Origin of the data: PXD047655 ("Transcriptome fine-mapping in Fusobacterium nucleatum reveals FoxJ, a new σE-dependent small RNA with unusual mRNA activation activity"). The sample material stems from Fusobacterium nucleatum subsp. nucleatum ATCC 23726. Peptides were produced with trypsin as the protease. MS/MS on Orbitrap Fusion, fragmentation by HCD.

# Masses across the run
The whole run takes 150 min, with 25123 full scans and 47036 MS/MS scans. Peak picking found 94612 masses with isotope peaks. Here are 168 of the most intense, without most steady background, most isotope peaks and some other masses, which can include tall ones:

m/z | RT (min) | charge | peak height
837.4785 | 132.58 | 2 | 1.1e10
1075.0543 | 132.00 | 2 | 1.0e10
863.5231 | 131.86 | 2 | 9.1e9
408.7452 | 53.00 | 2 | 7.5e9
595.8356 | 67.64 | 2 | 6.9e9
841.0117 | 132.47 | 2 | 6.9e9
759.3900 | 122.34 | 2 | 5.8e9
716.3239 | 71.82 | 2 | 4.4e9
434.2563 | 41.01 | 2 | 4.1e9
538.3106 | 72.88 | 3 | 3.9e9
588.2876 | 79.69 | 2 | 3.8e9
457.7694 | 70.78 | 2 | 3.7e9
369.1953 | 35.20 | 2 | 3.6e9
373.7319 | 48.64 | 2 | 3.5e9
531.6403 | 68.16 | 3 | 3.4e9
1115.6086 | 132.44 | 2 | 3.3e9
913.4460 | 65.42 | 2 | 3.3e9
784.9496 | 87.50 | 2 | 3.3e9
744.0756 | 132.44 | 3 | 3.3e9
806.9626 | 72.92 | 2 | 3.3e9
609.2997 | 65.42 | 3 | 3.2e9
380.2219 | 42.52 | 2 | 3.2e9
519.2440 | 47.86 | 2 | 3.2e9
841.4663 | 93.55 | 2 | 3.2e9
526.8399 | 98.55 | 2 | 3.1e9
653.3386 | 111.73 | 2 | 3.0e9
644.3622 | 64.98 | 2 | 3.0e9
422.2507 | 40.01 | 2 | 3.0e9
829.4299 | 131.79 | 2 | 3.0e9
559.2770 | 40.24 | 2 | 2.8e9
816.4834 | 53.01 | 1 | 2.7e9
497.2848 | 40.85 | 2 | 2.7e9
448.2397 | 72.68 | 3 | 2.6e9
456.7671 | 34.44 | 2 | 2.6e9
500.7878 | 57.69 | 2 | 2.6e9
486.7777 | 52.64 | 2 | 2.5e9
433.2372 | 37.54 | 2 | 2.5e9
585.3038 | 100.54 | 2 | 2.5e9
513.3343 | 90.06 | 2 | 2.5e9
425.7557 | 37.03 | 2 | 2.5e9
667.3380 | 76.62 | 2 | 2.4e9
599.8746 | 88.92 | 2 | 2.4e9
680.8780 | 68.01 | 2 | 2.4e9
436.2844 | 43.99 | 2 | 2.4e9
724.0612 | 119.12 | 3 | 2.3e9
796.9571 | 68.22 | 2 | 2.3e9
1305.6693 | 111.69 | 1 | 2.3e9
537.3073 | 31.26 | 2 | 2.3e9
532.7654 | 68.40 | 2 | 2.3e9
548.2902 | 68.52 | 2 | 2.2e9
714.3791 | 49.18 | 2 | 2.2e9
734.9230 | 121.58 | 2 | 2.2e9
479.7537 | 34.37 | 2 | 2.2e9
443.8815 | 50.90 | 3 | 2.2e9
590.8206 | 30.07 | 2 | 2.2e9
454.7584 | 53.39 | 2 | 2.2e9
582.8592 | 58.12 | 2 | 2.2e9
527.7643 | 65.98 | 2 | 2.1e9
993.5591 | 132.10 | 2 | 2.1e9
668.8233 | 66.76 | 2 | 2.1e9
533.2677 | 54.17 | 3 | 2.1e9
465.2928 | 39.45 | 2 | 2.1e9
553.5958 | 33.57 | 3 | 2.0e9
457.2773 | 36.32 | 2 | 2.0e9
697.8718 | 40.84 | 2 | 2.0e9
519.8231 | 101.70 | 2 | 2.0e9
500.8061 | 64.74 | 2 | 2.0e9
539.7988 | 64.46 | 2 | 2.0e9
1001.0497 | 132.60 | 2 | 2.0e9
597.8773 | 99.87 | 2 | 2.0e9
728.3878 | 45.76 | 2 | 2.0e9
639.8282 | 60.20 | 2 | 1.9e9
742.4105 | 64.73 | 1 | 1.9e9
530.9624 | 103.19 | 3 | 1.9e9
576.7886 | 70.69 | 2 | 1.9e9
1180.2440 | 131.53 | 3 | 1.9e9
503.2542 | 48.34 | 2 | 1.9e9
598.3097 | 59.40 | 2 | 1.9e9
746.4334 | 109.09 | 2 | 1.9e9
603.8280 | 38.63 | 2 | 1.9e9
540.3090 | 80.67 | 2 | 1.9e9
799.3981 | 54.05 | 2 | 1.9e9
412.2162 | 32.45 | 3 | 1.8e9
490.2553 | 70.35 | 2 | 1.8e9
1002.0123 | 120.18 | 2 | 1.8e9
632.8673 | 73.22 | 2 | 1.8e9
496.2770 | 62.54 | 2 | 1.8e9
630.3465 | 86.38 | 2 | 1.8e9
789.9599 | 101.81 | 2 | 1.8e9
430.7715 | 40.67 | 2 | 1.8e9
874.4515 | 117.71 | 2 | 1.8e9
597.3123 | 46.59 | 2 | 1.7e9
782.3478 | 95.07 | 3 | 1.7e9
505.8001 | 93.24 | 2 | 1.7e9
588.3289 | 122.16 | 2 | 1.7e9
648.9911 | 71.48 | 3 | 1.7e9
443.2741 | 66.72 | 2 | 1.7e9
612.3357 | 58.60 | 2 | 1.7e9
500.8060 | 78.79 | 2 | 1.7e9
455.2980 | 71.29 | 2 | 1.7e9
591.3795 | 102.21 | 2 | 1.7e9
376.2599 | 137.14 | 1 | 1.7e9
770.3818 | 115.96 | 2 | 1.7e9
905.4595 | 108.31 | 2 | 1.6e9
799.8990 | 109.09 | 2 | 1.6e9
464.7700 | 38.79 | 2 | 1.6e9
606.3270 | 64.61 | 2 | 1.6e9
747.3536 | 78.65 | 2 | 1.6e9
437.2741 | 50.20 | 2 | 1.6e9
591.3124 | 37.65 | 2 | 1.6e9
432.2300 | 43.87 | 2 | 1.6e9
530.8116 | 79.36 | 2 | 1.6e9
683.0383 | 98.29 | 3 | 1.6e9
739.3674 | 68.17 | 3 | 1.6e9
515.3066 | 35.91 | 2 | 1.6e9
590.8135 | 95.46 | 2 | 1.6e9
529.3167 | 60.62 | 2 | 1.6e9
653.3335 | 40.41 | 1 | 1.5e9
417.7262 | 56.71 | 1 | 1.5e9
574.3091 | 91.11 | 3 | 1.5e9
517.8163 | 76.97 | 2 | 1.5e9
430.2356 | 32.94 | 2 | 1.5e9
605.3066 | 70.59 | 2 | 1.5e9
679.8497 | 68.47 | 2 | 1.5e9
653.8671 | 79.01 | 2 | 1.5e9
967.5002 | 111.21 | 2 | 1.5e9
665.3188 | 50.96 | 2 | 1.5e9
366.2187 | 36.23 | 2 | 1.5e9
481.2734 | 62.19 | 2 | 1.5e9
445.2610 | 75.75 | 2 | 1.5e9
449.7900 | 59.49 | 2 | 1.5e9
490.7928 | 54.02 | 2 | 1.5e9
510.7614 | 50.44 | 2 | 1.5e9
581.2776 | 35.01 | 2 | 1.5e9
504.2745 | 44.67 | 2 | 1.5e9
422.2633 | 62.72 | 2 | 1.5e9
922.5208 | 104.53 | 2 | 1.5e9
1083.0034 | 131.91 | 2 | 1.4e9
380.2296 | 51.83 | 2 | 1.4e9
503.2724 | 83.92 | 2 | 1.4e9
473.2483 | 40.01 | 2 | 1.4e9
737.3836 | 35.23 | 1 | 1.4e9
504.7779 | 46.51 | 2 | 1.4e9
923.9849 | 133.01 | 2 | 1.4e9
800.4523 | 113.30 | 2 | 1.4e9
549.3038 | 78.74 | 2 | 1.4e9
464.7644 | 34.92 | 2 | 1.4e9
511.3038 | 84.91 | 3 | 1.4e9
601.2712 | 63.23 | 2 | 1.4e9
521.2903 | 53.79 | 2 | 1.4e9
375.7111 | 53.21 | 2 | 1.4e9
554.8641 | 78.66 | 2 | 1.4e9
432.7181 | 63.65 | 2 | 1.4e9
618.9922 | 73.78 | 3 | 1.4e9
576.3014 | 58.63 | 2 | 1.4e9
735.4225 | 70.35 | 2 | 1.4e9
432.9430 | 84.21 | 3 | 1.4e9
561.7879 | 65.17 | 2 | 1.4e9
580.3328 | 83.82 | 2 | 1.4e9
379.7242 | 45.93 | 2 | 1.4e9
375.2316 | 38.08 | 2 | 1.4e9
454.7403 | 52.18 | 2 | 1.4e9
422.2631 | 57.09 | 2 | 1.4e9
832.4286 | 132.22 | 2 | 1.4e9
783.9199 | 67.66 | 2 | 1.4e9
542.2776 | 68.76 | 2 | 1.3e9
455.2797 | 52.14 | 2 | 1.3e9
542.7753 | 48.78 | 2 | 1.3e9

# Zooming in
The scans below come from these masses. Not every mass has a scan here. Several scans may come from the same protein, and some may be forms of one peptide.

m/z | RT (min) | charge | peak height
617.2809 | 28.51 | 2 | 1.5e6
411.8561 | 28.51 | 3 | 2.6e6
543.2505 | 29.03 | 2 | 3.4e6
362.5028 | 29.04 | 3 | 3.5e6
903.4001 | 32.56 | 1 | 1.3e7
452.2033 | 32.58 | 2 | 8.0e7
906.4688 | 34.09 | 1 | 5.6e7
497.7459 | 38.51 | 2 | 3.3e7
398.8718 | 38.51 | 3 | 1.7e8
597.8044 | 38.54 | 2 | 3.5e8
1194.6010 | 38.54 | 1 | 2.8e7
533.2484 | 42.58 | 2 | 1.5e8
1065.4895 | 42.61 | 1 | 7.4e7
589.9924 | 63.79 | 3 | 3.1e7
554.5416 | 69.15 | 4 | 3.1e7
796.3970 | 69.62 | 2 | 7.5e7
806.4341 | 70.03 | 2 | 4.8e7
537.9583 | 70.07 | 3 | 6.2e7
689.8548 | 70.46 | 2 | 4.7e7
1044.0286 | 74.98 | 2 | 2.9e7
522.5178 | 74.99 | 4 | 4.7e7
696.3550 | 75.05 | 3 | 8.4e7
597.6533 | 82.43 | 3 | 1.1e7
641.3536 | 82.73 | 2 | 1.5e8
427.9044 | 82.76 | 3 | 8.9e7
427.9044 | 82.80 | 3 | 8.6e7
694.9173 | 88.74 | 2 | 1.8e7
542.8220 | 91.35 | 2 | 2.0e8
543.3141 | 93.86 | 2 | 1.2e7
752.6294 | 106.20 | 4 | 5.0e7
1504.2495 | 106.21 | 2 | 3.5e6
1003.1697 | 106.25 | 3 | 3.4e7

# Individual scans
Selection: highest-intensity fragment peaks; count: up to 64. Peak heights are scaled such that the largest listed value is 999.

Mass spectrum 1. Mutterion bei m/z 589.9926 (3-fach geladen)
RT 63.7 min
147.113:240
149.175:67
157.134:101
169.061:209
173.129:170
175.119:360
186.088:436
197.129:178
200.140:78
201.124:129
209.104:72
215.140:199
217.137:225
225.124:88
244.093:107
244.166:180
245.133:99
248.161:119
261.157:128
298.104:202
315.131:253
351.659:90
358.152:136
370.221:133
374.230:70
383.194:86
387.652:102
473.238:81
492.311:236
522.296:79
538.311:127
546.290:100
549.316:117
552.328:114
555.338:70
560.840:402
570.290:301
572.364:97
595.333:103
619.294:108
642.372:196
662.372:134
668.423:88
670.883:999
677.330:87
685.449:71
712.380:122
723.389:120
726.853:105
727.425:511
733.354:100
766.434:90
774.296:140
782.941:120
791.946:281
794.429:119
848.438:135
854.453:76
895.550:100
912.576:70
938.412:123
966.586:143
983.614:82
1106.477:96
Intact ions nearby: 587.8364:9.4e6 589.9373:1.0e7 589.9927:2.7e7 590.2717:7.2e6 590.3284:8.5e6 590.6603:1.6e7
Marked peaks: {"y1": 175.119, "y5": 572.364, "y6": 685.449, "y8": 912.576, "y9": 983.614, "y9++": 492.311, "y10++": 560.840, "y11++": 642.372, "y12++": 670.883, "y13++": 727.425, "y14++": 791.946, "b2": 186.088, "b3": 315.131, "y5-NH3": 555.338, "y6-NH3": 668.423, "y8-NH3": 895.550, "y9-NH3": 966.586, "y10-NH3++": 552.328, "y12-NH3++": 662.372, "y14-H2O++": 782.941, "b2-NH3": 169.061, "b3-NH3": 298.104, "internal HA": 209.104, "internal NE": 244.093, "internal GYH": 358.152}
Peptide matches:
1. ANELGYHAQVILAGRR	99%
From: Nucleotide sugar dehydrogenase (wbtE, D5RFH2)

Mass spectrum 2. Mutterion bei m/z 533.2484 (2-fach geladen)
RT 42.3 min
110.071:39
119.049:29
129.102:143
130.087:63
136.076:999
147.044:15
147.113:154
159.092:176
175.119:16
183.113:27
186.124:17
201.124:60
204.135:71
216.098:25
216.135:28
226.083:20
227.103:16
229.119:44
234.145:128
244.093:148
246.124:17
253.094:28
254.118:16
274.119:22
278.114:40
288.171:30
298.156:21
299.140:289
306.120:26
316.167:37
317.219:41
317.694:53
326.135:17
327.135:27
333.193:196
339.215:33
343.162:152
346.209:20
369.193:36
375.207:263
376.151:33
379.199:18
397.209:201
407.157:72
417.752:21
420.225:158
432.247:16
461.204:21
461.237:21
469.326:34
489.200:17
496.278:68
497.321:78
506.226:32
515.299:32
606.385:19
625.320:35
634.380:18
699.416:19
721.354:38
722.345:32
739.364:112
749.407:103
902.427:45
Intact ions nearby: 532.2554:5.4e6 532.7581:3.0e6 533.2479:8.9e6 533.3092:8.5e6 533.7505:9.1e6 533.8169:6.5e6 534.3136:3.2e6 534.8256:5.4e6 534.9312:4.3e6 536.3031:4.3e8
Marked peaks: {"y1": 147.113, "y2": 234.145, "y3": 397.209, "y4": 496.278, "y5": 625.320, "y6": 739.364, "y7": 902.427, "b2": 327.135, "y1-H2O": 129.102, "y1-NH3": 130.087, "y2-H2O": 216.135, "y3-H2O": 379.199, "y6-H2O": 721.354, "a2": 299.140, "internal EV-CO": 201.124, "internal NE-CO": 216.098, "internal NE-H2O": 226.083, "internal EV": 229.119, "internal NE": 244.093, "internal YN": 278.114, "internal NEV": 343.162, "internal YNE": 407.157, "internal YNEV": 506.226, "immonium Y": 136.076}
Peptide matches:
1. YYNEVYSK	99%
From: Nucleotide sugar dehydrogenase (wbtE, D5RFH2)

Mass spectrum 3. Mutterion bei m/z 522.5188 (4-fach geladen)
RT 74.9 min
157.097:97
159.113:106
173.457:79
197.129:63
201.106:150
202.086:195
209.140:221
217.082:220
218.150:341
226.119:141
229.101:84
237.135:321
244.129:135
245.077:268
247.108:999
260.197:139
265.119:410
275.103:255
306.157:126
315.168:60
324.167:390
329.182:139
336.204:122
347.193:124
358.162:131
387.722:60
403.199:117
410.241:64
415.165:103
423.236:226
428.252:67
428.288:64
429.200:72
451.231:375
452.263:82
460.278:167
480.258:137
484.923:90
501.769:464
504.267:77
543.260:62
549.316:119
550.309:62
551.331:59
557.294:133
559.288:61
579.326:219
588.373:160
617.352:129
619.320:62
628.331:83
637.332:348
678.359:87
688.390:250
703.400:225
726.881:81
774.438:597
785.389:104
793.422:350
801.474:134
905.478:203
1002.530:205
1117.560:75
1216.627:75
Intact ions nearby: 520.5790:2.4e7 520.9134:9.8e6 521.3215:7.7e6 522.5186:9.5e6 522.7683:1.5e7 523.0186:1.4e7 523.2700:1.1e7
Marked peaks: {"y2": 218.150, "y3": 347.193, "y4": 460.278, "y5": 588.373, "y6": 703.400, "y7": 774.438, "y7++": 387.722, "y8": 905.478, "y9": 1002.530, "y9++": 501.769, "y10": 1117.560, "y10++": 559.288, "y11": 1216.627, "y13++": 726.881, "y13+++": 484.923, "y3-H2O": 329.182, "b2-H2O": 275.103, "a2": 265.119, "internal GVS-H2O": 226.119, "internal GVS": 244.129, "internal SVH-H2O": 306.157, "internal ADK": 315.168, "internal SVH": 324.167, "internal VHV": 336.204, "internal DPMA": 415.165, "internal VSVH": 423.236, "internal ADKI": 428.252, "internal HVVD": 451.231, "internal PMADK": 543.260}
Peptide matches:
1. EYGVSVHVVDPMADKIEAK	99%
From: Nucleotide sugar dehydrogenase (wbtE, D5RFH2)

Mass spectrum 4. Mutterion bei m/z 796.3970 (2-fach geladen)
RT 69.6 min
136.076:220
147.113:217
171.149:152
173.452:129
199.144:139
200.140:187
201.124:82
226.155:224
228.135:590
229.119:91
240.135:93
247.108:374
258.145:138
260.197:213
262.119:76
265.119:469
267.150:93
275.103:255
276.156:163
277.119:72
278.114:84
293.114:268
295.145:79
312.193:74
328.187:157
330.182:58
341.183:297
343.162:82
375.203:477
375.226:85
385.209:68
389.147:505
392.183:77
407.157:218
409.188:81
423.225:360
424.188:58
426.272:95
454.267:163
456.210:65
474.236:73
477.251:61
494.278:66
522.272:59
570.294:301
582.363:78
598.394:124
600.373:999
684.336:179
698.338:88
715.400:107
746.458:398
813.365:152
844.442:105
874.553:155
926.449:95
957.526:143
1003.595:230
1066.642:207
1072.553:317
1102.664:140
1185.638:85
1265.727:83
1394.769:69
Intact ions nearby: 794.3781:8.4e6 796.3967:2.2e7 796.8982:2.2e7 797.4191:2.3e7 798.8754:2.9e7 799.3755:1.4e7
Marked peaks: {"y1": 147.113, "y2": 260.197, "y3": 375.226, "y5": 600.373, "y6": 715.400, "y7": 844.442, "y8": 957.526, "y9": 1072.553, "y10": 1185.638, "b2": 293.114, "b3": 407.157, "y5-H2O": 582.363, "b2-H2O": 275.103, "b3-H2O": 389.147, "a2": 265.119, "internal DPK": 341.183, "internal NID": 343.162, "internal PKDI": 454.267, "internal DPKD": 456.210, "immonium Y": 136.076}
Peptide matches:
1. EYNIDLEDPKDIK	99%
From: Nucleotide sugar dehydrogenase (wbtE, D5RFH2)
Likely co-fragmented peptide: VVEYVEKPVIVYR (2+), giving b2 199.144, b3 328.187, y6 746.458, y7 874.553, y8 1003.595, y9 1102.664, y10 1265.727, y11 1394.769

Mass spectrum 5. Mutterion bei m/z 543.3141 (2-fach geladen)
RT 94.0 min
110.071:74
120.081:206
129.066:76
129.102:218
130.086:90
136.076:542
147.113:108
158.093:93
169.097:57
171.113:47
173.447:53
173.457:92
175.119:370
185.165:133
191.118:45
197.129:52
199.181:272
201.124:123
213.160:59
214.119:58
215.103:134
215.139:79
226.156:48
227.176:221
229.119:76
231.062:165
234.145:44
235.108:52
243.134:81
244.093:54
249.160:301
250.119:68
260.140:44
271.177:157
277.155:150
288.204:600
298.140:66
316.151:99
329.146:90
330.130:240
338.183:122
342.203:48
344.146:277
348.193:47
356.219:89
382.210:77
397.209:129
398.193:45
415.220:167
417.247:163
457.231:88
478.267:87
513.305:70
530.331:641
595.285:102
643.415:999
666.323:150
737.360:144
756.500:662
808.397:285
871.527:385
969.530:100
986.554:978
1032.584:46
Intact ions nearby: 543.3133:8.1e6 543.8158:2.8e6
Marked peaks: {"y1": 175.119, "y2": 288.204, "y3": 417.247, "y4": 530.331, "y5": 643.415, "y6": 756.500, "y7": 871.527, "y8": 986.554, "b2": 215.103, "b3": 330.130, "y1-NH3": 158.093, "y2-NH3": 271.177, "y4-NH3": 513.305, "y8-NH3": 969.530, "internal II-CO": 199.181, "internal DI-CO": 201.124, "internal LE-CO": 215.139, "internal II": 227.176, "internal DI": 229.119, "internal N(deam)D": 231.062, "internal LE": 243.134, "internal DII": 342.203, "internal N(deam)DI": 344.146, "internal ILE": 356.219, "internal N(deam)DII": 457.231}
Peptide matches:
1. VN(deam)DIILELR	99%
From: Nucleotide sugar dehydrogenase (wbtE, D5RFH2)

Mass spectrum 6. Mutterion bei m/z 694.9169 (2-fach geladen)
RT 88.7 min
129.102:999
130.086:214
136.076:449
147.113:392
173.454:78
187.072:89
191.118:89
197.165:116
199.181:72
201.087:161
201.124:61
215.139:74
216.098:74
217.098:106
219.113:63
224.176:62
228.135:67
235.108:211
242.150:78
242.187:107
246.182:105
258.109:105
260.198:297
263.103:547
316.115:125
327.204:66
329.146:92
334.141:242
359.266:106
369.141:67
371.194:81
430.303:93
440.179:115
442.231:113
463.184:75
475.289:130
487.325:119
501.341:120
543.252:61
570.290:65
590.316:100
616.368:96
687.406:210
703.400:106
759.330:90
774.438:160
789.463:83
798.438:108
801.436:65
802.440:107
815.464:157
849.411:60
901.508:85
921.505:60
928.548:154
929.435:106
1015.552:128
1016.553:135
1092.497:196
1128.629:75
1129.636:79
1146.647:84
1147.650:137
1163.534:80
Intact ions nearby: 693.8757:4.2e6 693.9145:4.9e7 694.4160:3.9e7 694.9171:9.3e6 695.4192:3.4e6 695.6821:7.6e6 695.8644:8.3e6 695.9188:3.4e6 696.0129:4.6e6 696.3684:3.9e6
Marked peaks: {"y1": 147.113, "y2": 260.198, "y4": 430.303, "y5": 487.325, "b10": 1016.553, "b11": 1129.636, "y1-H2O": 129.102, "y1-NH3": 130.086, "y2-H2O": 242.187}
Peptide matches:
1. KFNANITLGGLLK	90%
From: DNA 3'-5' helicase (HMPREF3221_00661, A0A133P679)

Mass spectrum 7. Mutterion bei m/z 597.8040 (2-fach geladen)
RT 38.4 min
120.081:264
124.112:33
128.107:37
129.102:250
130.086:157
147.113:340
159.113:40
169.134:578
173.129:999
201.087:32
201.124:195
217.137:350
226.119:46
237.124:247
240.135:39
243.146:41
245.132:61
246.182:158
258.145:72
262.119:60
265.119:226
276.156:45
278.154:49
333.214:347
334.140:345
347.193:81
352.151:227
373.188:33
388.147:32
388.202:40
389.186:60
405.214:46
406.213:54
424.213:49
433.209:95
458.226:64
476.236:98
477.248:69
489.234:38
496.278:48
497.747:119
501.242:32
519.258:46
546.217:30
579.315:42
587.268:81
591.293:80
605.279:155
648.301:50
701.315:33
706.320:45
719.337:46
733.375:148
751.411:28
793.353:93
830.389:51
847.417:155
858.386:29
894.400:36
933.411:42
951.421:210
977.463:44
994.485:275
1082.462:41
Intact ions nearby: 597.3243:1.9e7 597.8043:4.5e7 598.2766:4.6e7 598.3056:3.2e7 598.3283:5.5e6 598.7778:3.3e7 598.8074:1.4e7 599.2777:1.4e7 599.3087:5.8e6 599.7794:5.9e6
Marked peaks: {"y1": 147.113, "y2": 276.156, "y3": 347.193, "y4": 476.236, "y5": 605.279, "y6": 733.375, "y7": 847.417, "y7++": 424.213, "y8": 994.485, "y8++": 497.747, "b2": 201.124, "y1-H2O": 129.102, "y1-NH3": 130.086, "y2-H2O": 258.145, "y4-H2O": 458.226, "y5-H2O": 587.268, "y8-NH3": 977.463, "y8-NH3++": 489.234, "a2": 173.129, "internal EA": 201.087, "internal NK": 243.146, "internal FN": 262.119, "internal FNKE": 519.258, "immonium F": 120.081}
Peptide matches:
1. SIFNKEEAEK	99%
From: Nucleotide sugar dehydrogenase (wbtE, D5RFH2)
Likely co-fragmented peptide: LMGTSDNAQMK (2+), giving b2 245.132, y2 278.154, y3 406.213, y4 477.248, y5 591.293, y6 706.320, y7 793.353, y8 894.400, y9 951.421, y10 1082.462

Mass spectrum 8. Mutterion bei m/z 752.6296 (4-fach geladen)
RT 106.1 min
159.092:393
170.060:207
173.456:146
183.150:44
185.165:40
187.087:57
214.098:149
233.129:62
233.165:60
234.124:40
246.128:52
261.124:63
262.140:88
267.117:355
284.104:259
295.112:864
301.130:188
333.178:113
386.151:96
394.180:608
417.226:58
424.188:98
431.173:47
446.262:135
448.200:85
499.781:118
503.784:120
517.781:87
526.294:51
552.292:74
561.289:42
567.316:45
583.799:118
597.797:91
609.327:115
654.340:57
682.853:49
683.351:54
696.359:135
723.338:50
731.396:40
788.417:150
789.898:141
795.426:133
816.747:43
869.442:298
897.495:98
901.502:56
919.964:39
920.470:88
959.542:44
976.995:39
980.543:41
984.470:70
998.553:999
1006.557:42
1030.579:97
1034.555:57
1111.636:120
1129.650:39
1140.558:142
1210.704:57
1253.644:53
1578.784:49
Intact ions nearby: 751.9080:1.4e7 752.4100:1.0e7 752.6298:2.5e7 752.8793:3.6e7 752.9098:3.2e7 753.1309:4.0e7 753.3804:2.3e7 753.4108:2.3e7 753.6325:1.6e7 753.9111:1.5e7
Marked peaks: {"y2": 262.140, "y3": 333.178, "y4": 446.262, "y5": 609.327, "y7": 869.442, "y8": 984.470, "y10": 1140.558, "y11": 1253.644, "b2": 301.130, "b3": 448.200, "b4": 561.289, "b2-NH3": 284.104, "b3-NH3": 431.173, "internal PYR": 417.226, "internal PYY": 424.188, "internal PYYLAD": 723.338, "immonium W": 159.092}
Peptide matches:
1. WNFLPYRPGLVGGHC(cam)IGVDPYYLADK	90%
From: Nucleotide sugar dehydrogenase (wbtE, D5RFH2)
Likely co-fragmented peptide: MYVIPLGGLEEVGK (2+), giving b2 295.112, b3 394.180, y7 731.396, y8 788.417, y9 901.502, y10 998.553, y11 1111.636, y12 1210.704

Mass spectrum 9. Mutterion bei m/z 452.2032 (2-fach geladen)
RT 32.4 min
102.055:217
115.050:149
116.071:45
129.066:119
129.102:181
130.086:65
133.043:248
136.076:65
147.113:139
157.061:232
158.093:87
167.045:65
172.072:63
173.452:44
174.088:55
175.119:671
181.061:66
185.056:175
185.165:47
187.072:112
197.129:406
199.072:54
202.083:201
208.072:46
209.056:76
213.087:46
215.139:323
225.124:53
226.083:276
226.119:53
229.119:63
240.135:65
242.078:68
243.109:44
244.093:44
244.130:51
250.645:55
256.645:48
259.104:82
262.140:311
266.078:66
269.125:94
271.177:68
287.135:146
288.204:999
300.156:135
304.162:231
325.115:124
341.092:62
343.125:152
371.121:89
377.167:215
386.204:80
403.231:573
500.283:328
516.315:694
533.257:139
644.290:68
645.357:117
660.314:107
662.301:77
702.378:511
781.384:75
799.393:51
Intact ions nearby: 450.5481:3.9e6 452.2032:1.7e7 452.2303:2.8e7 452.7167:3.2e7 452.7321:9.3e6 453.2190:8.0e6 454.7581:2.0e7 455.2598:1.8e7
Marked peaks: {"y1": 175.119, "y2": 288.204, "y3": 403.231, "y4": 500.283, "y4++": 250.645, "y5": 660.314, "b2": 244.093, "y1-NH3": 158.093, "y2-NH3": 271.177, "y3-NH3": 386.204, "b2-H2O": 226.083, "a1": 102.055, "immonium C(cam)": 133.043}
Peptide matches:
1. ENC(cam)PDLR	98%
From: Nucleotide sugar dehydrogenase (wbtE, D5RFH2)

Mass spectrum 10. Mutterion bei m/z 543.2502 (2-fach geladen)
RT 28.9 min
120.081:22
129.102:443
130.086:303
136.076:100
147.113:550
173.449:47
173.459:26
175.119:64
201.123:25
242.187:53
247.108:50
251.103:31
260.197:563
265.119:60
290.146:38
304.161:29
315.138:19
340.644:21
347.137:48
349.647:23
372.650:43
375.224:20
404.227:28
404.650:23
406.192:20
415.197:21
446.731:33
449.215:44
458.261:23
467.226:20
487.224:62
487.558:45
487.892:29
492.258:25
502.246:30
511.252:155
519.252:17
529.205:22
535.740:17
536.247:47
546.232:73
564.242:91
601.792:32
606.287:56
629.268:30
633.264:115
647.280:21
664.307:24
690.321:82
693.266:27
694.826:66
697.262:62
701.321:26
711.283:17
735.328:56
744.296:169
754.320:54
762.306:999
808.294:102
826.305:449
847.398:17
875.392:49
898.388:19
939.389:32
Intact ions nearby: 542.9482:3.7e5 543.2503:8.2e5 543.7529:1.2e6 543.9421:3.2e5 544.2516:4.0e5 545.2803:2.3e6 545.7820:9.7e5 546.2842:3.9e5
Marked peaks: {"y1": 147.113, "y2": 260.197, "y3": 375.224, "b3": 449.215, "b4": 564.242, "b5": 711.283, "b6": 826.305, "b7": 939.389, "y1-H2O": 129.102, "y1-NH3": 130.086, "y2-H2O": 242.187, "y4-CH4SO": 458.261, "b4-H2O": 546.232, "b5-CH4SO": 647.280, "b5-H2O": 693.266, "b5-H2O++": 347.137, "b6-CH4SO": 762.306, "b6-H2O": 808.294, "b6-H2O++": 404.650, "b7-CH4SO": 875.392, "a2": 265.119, "a4": 536.247, "prec-CH4SO++": 511.252, "immonium Y": 136.076}
Peptide matches:
1. EYRDM(ox)DIK	99%
From: Nucleotide sugar dehydrogenase (wbtE, D5RFH2)

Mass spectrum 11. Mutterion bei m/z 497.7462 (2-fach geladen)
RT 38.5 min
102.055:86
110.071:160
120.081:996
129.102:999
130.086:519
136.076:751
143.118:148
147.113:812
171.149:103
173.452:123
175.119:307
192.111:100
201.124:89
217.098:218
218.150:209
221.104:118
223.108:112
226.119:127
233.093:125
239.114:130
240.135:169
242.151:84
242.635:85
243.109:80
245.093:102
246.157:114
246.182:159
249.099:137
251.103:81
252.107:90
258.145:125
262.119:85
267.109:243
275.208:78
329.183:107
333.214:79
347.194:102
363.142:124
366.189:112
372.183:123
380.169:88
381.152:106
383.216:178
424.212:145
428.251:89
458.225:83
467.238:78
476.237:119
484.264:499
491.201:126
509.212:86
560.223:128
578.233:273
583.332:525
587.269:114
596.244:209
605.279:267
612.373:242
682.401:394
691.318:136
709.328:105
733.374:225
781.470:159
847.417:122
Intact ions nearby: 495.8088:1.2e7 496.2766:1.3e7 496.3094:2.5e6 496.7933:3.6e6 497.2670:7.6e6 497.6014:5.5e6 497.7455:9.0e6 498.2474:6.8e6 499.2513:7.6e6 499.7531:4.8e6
Compared with scan 7, the neutral mass is about 200.12 Da lighter. The two peak together, so the shorter may have broken off the longer in the ion source. Shared peaks include scan 7's y1, y3, y4, y5, y6, y7 and y7++.
Marked peaks: {"y1": 147.113, "y3": 347.194, "y4": 476.237, "y5": 605.279, "y6": 733.374, "y7": 847.417, "y7++": 424.212, "b2": 262.119, "y1-H2O": 129.102, "y1-NH3": 130.086, "y2-H2O": 258.145, "y3-H2O": 329.183, "y4-H2O": 458.225, "y5-H2O": 587.269, "b2-NH3": 245.093, "immonium E": 102.055, "immonium F": 120.081}
Peptide matches:
1. FNKEEAEK	99%
From: Nucleotide sugar dehydrogenase (wbtE, D5RFH2)

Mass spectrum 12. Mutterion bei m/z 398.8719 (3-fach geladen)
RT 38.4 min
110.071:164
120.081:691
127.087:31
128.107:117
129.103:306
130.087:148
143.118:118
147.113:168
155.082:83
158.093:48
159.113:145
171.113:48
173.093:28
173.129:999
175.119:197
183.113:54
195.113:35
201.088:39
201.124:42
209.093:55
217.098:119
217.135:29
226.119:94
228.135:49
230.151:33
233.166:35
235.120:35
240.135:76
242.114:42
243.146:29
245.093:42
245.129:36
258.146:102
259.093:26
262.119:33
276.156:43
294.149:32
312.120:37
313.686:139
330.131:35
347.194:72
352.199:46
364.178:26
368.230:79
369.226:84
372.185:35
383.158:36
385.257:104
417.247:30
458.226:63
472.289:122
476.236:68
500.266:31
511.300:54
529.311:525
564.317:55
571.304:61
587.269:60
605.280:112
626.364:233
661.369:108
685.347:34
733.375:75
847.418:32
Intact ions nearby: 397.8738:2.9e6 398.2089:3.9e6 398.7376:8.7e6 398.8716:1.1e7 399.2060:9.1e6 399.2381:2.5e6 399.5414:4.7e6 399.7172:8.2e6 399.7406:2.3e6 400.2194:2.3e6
Same neutral mass as scan 7, in a different charge state and at about the same time. The peaks in common include scan 7's b2, y1, y2, y3, y4, y5, y6 and y7.
Marked peaks: {"y1": 147.113, "y2": 276.156, "y3": 347.194, "y4": 476.236, "y5": 605.280, "y6": 733.375, "y7": 847.418, "b2": 201.124, "y1-H2O": 129.103, "y1-NH3": 130.087, "y2-H2O": 258.146, "y4-H2O": 458.226, "y5-H2O": 587.269, "b2-H2O": 183.113, "a2": 173.129, "internal EA-CO": 173.093, "internal EA": 201.088, "internal NK": 243.146, "internal EE": 259.093, "internal FN": 262.119, "internal EEA-H2O": 312.120, "internal EEA": 330.131, "immonium F": 120.081}
Peptide matches:
1. SIFNKEEAEK	99%
From: Nucleotide sugar dehydrogenase (wbtE, D5RFH2)

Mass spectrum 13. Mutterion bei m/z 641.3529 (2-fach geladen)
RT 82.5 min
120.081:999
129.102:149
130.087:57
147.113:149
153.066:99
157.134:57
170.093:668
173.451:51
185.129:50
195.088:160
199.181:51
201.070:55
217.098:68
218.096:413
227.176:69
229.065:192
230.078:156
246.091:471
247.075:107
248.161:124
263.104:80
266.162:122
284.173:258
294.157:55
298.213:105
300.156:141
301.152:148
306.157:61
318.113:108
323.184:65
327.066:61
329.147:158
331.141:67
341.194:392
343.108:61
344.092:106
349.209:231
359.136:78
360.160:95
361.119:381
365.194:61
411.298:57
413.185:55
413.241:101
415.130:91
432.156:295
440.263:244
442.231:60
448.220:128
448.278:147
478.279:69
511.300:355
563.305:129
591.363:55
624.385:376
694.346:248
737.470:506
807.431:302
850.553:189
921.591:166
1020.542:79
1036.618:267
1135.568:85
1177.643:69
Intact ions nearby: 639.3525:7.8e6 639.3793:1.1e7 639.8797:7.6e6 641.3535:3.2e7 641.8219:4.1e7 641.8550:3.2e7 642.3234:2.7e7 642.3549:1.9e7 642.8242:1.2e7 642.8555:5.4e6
Marked peaks: {"y1": 147.113, "y2": 284.173, "y3": 341.194, "y4": 440.263, "y5": 511.300, "y6": 624.385, "y7": 737.470, "y8": 850.553, "y9": 921.591, "y10": 1036.618, "b2": 246.091, "b3": 361.119, "b4": 432.156, "y1-H2O": 129.102, "y1-NH3": 130.087, "y2-H2O": 266.162, "y3-H2O": 323.184, "b2-NH3": 229.065, "b3-H2O": 343.108, "b3-NH3": 344.092, "b4-NH3": 415.130, "a2": 218.096, "internal AI-CO": 157.134, "internal AI": 185.129, "internal GH": 195.088, "internal II-CO": 199.181, "internal II": 227.176, "internal MD": 247.075, "internal VGH": 294.157, "internal AII": 298.213, "internal DAI": 300.156, "internal MDA": 318.113, "internal AVGH": 365.194, "internal AIII": 411.298, "internal DAII": 413.241}
Peptide matches:
1. NMDAIIIAVGHK	99%
From: Nucleotide sugar dehydrogenase (wbtE, D5RFH2)

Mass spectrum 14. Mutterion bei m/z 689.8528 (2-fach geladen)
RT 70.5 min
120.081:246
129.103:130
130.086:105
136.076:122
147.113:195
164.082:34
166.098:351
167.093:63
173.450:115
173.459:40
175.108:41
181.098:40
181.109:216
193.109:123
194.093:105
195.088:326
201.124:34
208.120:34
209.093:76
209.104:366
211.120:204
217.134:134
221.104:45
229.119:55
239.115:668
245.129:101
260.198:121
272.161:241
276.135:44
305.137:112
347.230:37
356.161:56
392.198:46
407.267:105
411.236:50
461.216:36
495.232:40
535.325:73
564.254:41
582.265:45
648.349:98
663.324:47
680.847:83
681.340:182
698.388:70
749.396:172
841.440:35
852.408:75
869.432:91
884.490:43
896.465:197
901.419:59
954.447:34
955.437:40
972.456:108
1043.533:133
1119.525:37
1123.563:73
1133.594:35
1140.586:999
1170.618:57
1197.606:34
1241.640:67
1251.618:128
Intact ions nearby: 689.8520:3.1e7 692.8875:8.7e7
Marked peaks: {"y1": 147.113, "y2": 260.198, "y3": 407.267, "y5": 535.325, "y6": 698.388, "y8": 884.490, "y11": 1170.618, "b2": 209.104, "b5": 495.232, "b6": 582.265, "b7": 681.340, "b9": 901.419, "b10": 972.456, "b11": 1119.525, "y1-H2O": 129.103, "y1-NH3": 130.086, "b3-H2O": 305.137, "b6-H2O": 564.254, "b7-H2O": 663.324, "b10-H2O": 954.447, "b10-NH3": 955.437, "a2": 181.109, "internal GAF": 276.135, "immonium F": 120.081, "immonium Y": 136.076}
Peptide matches:
1. HANTASVYGAFLK	90%
From: site-specific DNA-methyltransferase (adenine-specific) (HMPREF0397_1795, D5RF10)

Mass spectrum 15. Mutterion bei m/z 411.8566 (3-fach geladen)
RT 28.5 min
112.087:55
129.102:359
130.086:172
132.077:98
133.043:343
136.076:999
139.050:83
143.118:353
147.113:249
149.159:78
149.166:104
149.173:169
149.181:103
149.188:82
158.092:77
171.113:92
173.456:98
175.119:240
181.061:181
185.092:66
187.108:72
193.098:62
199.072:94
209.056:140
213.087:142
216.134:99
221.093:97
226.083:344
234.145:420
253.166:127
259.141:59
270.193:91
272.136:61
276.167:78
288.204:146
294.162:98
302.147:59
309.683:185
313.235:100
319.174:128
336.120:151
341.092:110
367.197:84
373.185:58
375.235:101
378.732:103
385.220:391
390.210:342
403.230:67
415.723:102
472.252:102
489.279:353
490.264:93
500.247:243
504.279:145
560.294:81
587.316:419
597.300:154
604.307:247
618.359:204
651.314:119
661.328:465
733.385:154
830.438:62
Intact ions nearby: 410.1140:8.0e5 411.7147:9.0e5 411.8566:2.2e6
Against scan 9, the neutral mass is about 330.16 Da heavier. Shifted by that mass, divided by the ion's charge: that scan's y2 to 618.359 (y5 here), y3 to 733.385 (y6 here), y4 to 830.438 (y7 here), y4++ to 415.723 (y7++ here).
Marked peaks: {"y1": 147.113, "y2": 234.145, "y5": 618.359, "y5++": 309.683, "y6": 733.385, "y6++": 367.197, "y7": 830.438, "y7++": 415.723, "y1-H2O": 129.102, "y1-NH3": 130.086, "y2-H2O": 216.134, "b2-H2O": 226.083, "immonium R-NH3": 112.087, "immonium C(cam)": 133.043}
Peptide matches:
1. ENC(cam)PDLRN(deam)SK	99%
From: Nucleotide sugar dehydrogenase (wbtE, D5RFH2)

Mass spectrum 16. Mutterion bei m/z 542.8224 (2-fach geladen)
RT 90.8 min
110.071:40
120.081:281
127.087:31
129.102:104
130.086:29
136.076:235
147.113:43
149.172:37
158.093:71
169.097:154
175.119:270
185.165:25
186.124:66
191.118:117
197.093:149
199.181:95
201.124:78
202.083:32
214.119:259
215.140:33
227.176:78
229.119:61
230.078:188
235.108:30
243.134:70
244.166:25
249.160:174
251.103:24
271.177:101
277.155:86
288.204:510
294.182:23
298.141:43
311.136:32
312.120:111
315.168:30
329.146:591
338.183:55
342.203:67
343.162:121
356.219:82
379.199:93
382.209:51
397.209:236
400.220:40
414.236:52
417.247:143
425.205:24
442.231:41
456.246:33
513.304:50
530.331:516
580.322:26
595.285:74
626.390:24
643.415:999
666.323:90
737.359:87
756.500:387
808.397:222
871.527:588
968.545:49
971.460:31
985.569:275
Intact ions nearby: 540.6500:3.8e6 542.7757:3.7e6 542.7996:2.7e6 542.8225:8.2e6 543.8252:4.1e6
Relative to scan 5, this peptide measures about 0.98 Da lighter. Shared peaks include that scan's y1, y2, y3, y4, y5, y6 and y7. Moved by the same mass: scan 5's b2 to 214.119, b3 to 329.146, y8 to 985.569.
Marked peaks: {"y1": 175.119, "y2": 288.204, "y3": 417.247, "y4": 530.331, "y5": 643.415, "y6": 756.500, "y7": 871.527, "y8": 985.569, "b2": 214.119, "b3": 329.146, "b4": 442.231, "y1-NH3": 158.093, "y2-NH3": 271.177, "y3-NH3": 400.220, "y4-NH3": 513.304, "y5-NH3": 626.390, "y8-NH3": 968.545, "b2-NH3": 197.093, "b3-H2O": 311.136, "b3-NH3": 312.120, "b4-NH3": 425.205, "a2": 186.124, "a4": 414.236, "internal II-CO": 199.181, "internal DI-CO": 201.124, "internal ND-CO": 202.083, "internal LE-CO": 215.140, "internal II": 227.176, "internal DI": 229.119, "internal ND": 230.078, "internal LE": 243.134, "internal DII": 342.203, "internal NDI": 343.162, "internal ILE": 356.219, "internal NDII": 456.246}
Peptide matches:
1. VNDIILELR	99%
From: Nucleotide sugar dehydrogenase (wbtE, D5RFH2)

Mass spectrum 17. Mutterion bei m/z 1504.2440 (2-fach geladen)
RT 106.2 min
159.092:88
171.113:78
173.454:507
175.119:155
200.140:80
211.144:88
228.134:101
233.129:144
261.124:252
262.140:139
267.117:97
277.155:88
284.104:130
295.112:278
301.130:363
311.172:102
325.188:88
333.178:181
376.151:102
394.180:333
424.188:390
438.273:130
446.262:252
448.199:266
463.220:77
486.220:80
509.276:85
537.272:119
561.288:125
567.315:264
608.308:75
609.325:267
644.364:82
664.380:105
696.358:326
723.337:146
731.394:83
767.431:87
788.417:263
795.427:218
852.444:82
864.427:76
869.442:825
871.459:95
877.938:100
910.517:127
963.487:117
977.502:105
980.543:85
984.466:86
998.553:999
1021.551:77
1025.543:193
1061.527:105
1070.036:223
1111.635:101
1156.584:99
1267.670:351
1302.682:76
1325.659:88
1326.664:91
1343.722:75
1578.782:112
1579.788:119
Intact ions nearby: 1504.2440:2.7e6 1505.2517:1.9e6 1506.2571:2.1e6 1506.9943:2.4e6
Same neutral mass as scan 8, at another charge and at about the same time. Recurring here: that scan's b3, b4, y2, y3, y4, y5, y7 and y8.
Marked peaks: {"y2": 262.140, "y3": 333.178, "y4": 446.262, "y5": 609.325, "y7": 869.442, "y8": 984.466, "b2": 301.130, "b3": 448.199, "b4": 561.288, "b7": 977.502, "b11": 1343.722, "b15++": 877.938, "b19++": 1070.036, "b2-NH3": 284.104, "b19-NH3++": 1061.527, "internal DPY": 376.151, "internal PYY": 424.188, "internal YLAD": 463.220, "internal PYYL": 537.272, "internal PYYLA": 608.308, "internal PYYLAD": 723.337, "immonium W": 159.092}
Peptide matches:
1. WNFLPYRPGLVGGHC(cam)IGVDPYYLADK	90%
From: Nucleotide sugar dehydrogenase (wbtE, D5RFH2)

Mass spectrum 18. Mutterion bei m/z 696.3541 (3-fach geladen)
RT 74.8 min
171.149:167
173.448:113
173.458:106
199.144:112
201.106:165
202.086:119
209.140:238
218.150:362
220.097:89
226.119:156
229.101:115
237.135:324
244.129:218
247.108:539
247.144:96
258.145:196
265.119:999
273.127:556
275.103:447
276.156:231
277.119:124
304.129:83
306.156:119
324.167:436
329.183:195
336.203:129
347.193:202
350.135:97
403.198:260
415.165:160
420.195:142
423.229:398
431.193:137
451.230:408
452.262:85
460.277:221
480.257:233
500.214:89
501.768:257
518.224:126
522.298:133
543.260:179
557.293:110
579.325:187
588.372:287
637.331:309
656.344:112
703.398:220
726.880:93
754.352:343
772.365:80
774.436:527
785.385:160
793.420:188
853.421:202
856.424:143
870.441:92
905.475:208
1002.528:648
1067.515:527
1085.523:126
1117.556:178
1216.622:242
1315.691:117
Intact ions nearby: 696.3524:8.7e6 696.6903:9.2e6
Same neutral mass as scan 3, in a different charge state and at about the same time. Shared peaks include scan 3's y6, y7, y8, y9, y9++, y10, y11 and y13++.
Marked peaks: {"y2": 218.150, "y3": 347.193, "y4": 460.277, "y5": 588.372, "y6": 703.398, "y7": 774.436, "y8": 905.475, "y9": 1002.528, "y9++": 501.768, "y10": 1117.556, "y11": 1216.622, "y12": 1315.691, "y13++": 726.880, "b3": 350.135, "b7": 772.365, "b10": 1085.523, "y3-H2O": 329.183, "b2-H2O": 275.103, "b4-H2O": 431.193, "b5-H2O": 518.224, "b7-H2O": 754.352, "b8-H2O": 853.421, "b10-H2O": 1067.515, "a2": 265.119, "internal VV-CO": 171.149, "internal VV": 199.144, "internal PM-CO": 201.106, "internal VH-CO": 209.140, "internal PM": 229.101, "internal VH": 237.135, "internal DK": 244.129, "internal SVH-H2O": 306.156, "internal SVH": 324.167, "internal VHV": 336.203, "internal DPMA": 415.165, "internal HVVD": 451.230, "internal PMADK": 543.260, "internal PMADKI": 656.344}
Peptide matches:
1. EYGVSVHVVDPMADKIEAK	99%
From: Nucleotide sugar dehydrogenase (wbtE, D5RFH2)

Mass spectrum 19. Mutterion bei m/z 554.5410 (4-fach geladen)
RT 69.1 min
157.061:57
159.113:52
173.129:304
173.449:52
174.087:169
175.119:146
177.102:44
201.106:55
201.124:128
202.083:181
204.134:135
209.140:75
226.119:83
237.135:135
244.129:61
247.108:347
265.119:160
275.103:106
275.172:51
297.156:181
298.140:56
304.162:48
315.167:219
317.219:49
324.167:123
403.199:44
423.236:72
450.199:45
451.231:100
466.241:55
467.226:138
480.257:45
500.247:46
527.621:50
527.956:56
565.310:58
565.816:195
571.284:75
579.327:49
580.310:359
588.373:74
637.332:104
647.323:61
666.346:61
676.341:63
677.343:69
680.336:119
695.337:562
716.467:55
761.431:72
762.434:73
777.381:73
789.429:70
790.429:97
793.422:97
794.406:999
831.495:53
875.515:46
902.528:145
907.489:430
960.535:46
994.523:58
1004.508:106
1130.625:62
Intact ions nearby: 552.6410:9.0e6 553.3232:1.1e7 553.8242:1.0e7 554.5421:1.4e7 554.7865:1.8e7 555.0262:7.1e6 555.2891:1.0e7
Against scan 3, the neutral mass is about 128.09 Da heavier. Shifted by that mass: that scan's y4 to 588.373 (y5 here), y5 to 716.467 (y6 here), y6 to 831.495 (y7 here), y7 to 902.528 (y8 here), y9 to 1130.625 (y10 here).
Marked peaks: {"y5": 588.373, "y6": 716.467, "y7": 831.495, "y8": 902.528, "y10": 1130.625, "y10++": 565.816, "y14+++": 527.621, "b2-H2O": 275.103, "a2": 265.119, "y14+++ 13C": 527.956}
Peptide matches:
1. EYGVSVHVVDPMADKIEAKK	90%
From: Nucleotide sugar dehydrogenase (wbtE, D5RFH2)
Likely co-fragmented peptide: NSIVDIYER (2+), giving y1 175.119, b2 202.083, y2 304.162, b3 315.167, y3 467.226, y4 580.310, y5 695.337, y6 794.406, y7 907.489, y8 994.523

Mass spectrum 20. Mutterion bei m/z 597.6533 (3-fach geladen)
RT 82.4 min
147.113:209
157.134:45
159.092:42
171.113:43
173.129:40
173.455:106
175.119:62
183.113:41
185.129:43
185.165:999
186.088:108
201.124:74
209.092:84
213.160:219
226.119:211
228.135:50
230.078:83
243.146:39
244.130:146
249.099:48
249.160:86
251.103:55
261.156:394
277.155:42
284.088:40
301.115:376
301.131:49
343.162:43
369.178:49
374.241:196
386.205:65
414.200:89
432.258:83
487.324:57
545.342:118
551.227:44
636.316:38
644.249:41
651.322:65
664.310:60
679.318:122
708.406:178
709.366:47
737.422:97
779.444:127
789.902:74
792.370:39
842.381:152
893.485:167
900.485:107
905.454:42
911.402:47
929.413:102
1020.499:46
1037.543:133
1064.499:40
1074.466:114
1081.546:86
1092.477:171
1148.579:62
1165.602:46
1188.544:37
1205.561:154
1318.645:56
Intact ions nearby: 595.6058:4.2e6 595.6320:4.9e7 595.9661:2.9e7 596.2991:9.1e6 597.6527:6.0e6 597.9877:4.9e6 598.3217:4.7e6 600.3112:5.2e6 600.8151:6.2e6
Marked peaks: {"y1": 147.113, "y2": 261.156, "y3": 374.241, "y4": 487.324, "y6": 737.422, "y7": 900.485, "y8": 1037.543, "y9": 1165.602, "y13++": 789.902, "b2": 213.160, "b12++": 709.366, "y2-H2O": 243.146, "y2-NH3": 244.130, "y9-NH3": 1148.579, "a2": 185.165, "internal IA-CO": 157.134, "internal IA": 185.129, "internal AN": 186.088, "internal LN": 228.135, "internal ND": 230.078, "internal YI-CO": 249.160, "internal YS": 251.103, "internal YI": 277.155, "internal AND": 301.115, "internal HY": 301.131, "internal NDI": 343.162, "internal IAND": 414.200, "internal HYSY": 551.227}
Peptide matches:
1. VIANDIQHYSYILNK	99%
From: site-specific DNA-methyltransferase (adenine-specific) (HMPREF0397_1795, D5RF10)

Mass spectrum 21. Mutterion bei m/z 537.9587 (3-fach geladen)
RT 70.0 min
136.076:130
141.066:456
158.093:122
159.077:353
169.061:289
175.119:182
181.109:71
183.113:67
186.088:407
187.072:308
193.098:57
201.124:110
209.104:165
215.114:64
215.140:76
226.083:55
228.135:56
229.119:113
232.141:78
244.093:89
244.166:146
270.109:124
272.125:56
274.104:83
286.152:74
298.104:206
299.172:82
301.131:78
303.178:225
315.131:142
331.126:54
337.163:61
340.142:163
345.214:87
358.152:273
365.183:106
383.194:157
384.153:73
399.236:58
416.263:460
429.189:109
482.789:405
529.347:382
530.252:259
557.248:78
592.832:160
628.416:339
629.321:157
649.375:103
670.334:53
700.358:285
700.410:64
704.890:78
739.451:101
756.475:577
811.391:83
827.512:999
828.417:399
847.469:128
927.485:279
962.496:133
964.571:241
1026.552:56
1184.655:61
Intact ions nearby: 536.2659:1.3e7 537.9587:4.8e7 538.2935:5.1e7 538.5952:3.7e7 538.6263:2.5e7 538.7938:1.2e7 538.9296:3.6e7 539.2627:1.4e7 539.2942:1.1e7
Compared with scan 1, this peptide measures about 156.10 Da lighter. Recurring here: scan 1's b2, b3 and y1. Moved by the same mass, divided by the ion's charge: that scan's y5 to 416.263 (y4 here), y6 to 529.347 (y5 here), y8 to 756.475 (y7 here), y9 to 827.512 (y8 here), y10++ to 482.789 (y9++ here).
Marked peaks: {"y1": 175.119, "y2": 232.141, "y3": 303.178, "y4": 416.263, "y5": 529.347, "y6": 628.416, "y7": 756.475, "y8": 827.512, "y9": 964.571, "y9++": 482.789, "y11": 1184.655, "y11++": 592.832, "y12++": 649.375, "b2": 186.088, "b3": 315.131, "y2-NH3": 215.114, "y3-NH3": 286.152, "y4-NH3": 399.236, "y7-NH3": 739.451, "y13-H2O++": 704.890, "b2-NH3": 169.061, "b3-NH3": 298.104, "a2": 158.093, "internal HA-CO": 181.109, "internal HA": 209.104, "internal NE-H2O": 226.083, "internal QV": 228.135, "internal NE": 244.093, "internal AQV": 299.172, "internal YH": 301.131, "internal HAQ": 337.163, "internal GYH": 358.152, "internal GYHA": 429.189, "immonium Y": 136.076}
Peptide matches:
1. ANELGYHAQVILAGR	99%
From: Nucleotide sugar dehydrogenase (wbtE, D5RFH2)
Likely co-fragmented peptide: GEAGTGDVVQAVSHMR (3+), giving b2 187.072, y4 530.252, y5 629.321, y6 700.358, y7 828.417, y8 927.485, y9 1026.552

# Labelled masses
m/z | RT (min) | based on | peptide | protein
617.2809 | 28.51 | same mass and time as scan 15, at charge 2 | ENC(cam)PDLRN(deam)SK | wbtE
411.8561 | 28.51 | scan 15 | ENC(cam)PDLRN(deam)SK | wbtE
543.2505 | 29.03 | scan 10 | EYRDM(ox)DIK | wbtE
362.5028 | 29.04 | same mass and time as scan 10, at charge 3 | EYRDM(ox)DIK | wbtE
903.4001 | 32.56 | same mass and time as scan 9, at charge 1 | ENC(cam)PDLR | wbtE
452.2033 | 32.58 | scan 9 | ENC(cam)PDLR | wbtE
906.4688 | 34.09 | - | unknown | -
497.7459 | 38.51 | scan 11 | FNKEEAEK | wbtE
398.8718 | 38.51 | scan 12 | SIFNKEEAEK | wbtE
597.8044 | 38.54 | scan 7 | SIFNKEEAEK | wbtE
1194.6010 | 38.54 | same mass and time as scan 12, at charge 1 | SIFNKEEAEK | wbtE
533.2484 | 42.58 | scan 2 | YYNEVYSK | wbtE
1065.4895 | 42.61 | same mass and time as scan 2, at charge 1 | YYNEVYSK | wbtE
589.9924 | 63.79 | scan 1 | ANELGYHAQVILAGRR | wbtE
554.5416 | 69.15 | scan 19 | EYGVSVHVVDPMADKIEAKK | wbtE
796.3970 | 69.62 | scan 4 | EYNIDLEDPKDIK | wbtE
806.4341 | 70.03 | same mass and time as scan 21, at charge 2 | ANELGYHAQVILAGR | wbtE
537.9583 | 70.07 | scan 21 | ANELGYHAQVILAGR | wbtE
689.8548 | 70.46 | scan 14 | HANTASVYGAFLK | site-specific DNA-methyltransferase (adenine-specific) (D5RF10)
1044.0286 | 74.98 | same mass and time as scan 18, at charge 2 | EYGVSVHVVDPMADKIEAK | wbtE
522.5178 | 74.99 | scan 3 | EYGVSVHVVDPMADKIEAK | wbtE
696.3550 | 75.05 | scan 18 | EYGVSVHVVDPMADKIEAK | wbtE
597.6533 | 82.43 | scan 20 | VIANDIQHYSYILNK | site-specific DNA-methyltransferase (adenine-specific) (D5RF10)
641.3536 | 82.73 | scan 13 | NMDAIIIAVGHK | wbtE
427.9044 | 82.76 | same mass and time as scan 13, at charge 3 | NMDAIIIAVGHK | wbtE
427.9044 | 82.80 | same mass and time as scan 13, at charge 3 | NMDAIIIAVGHK | wbtE
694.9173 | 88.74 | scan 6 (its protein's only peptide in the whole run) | KFNANITLGGLLK | DNA 3'-5' helicase (A0A133P679) (rests on one peptide)
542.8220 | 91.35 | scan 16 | VNDIILELR | wbtE
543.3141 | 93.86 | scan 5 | VN(deam)DIILELR | wbtE
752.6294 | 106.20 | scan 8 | WNFLPYRPGLVGGHC(cam)IGVDPYYLADK | wbtE
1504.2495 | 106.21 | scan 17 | WNFLPYRPGLVGGHC(cam)IGVDPYYLADK | wbtE
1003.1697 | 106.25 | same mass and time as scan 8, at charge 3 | WNFLPYRPGLVGGHC(cam)IGVDPYYLADK | wbtE

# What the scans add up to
- Scans 1, 2, 3, 4, 5, 7, 8, 9, 10, 11, 12, 13, 15, 16, 17, 18, 19 and 21: 14 peptides of Nucleotide sugar dehydrogenase (wbtE, D5RFH2). These scans cover residues 246-287, 325-396, 401-408 and 416-425 of its 432 residues.
- Scans 14 and 20: 2 peptides of site-specific DNA-methyltransferase (adenine-specific) (HMPREF0397_1795, D5RF10). These scans cover residues 52-66 and 151-163 of its 333 residues.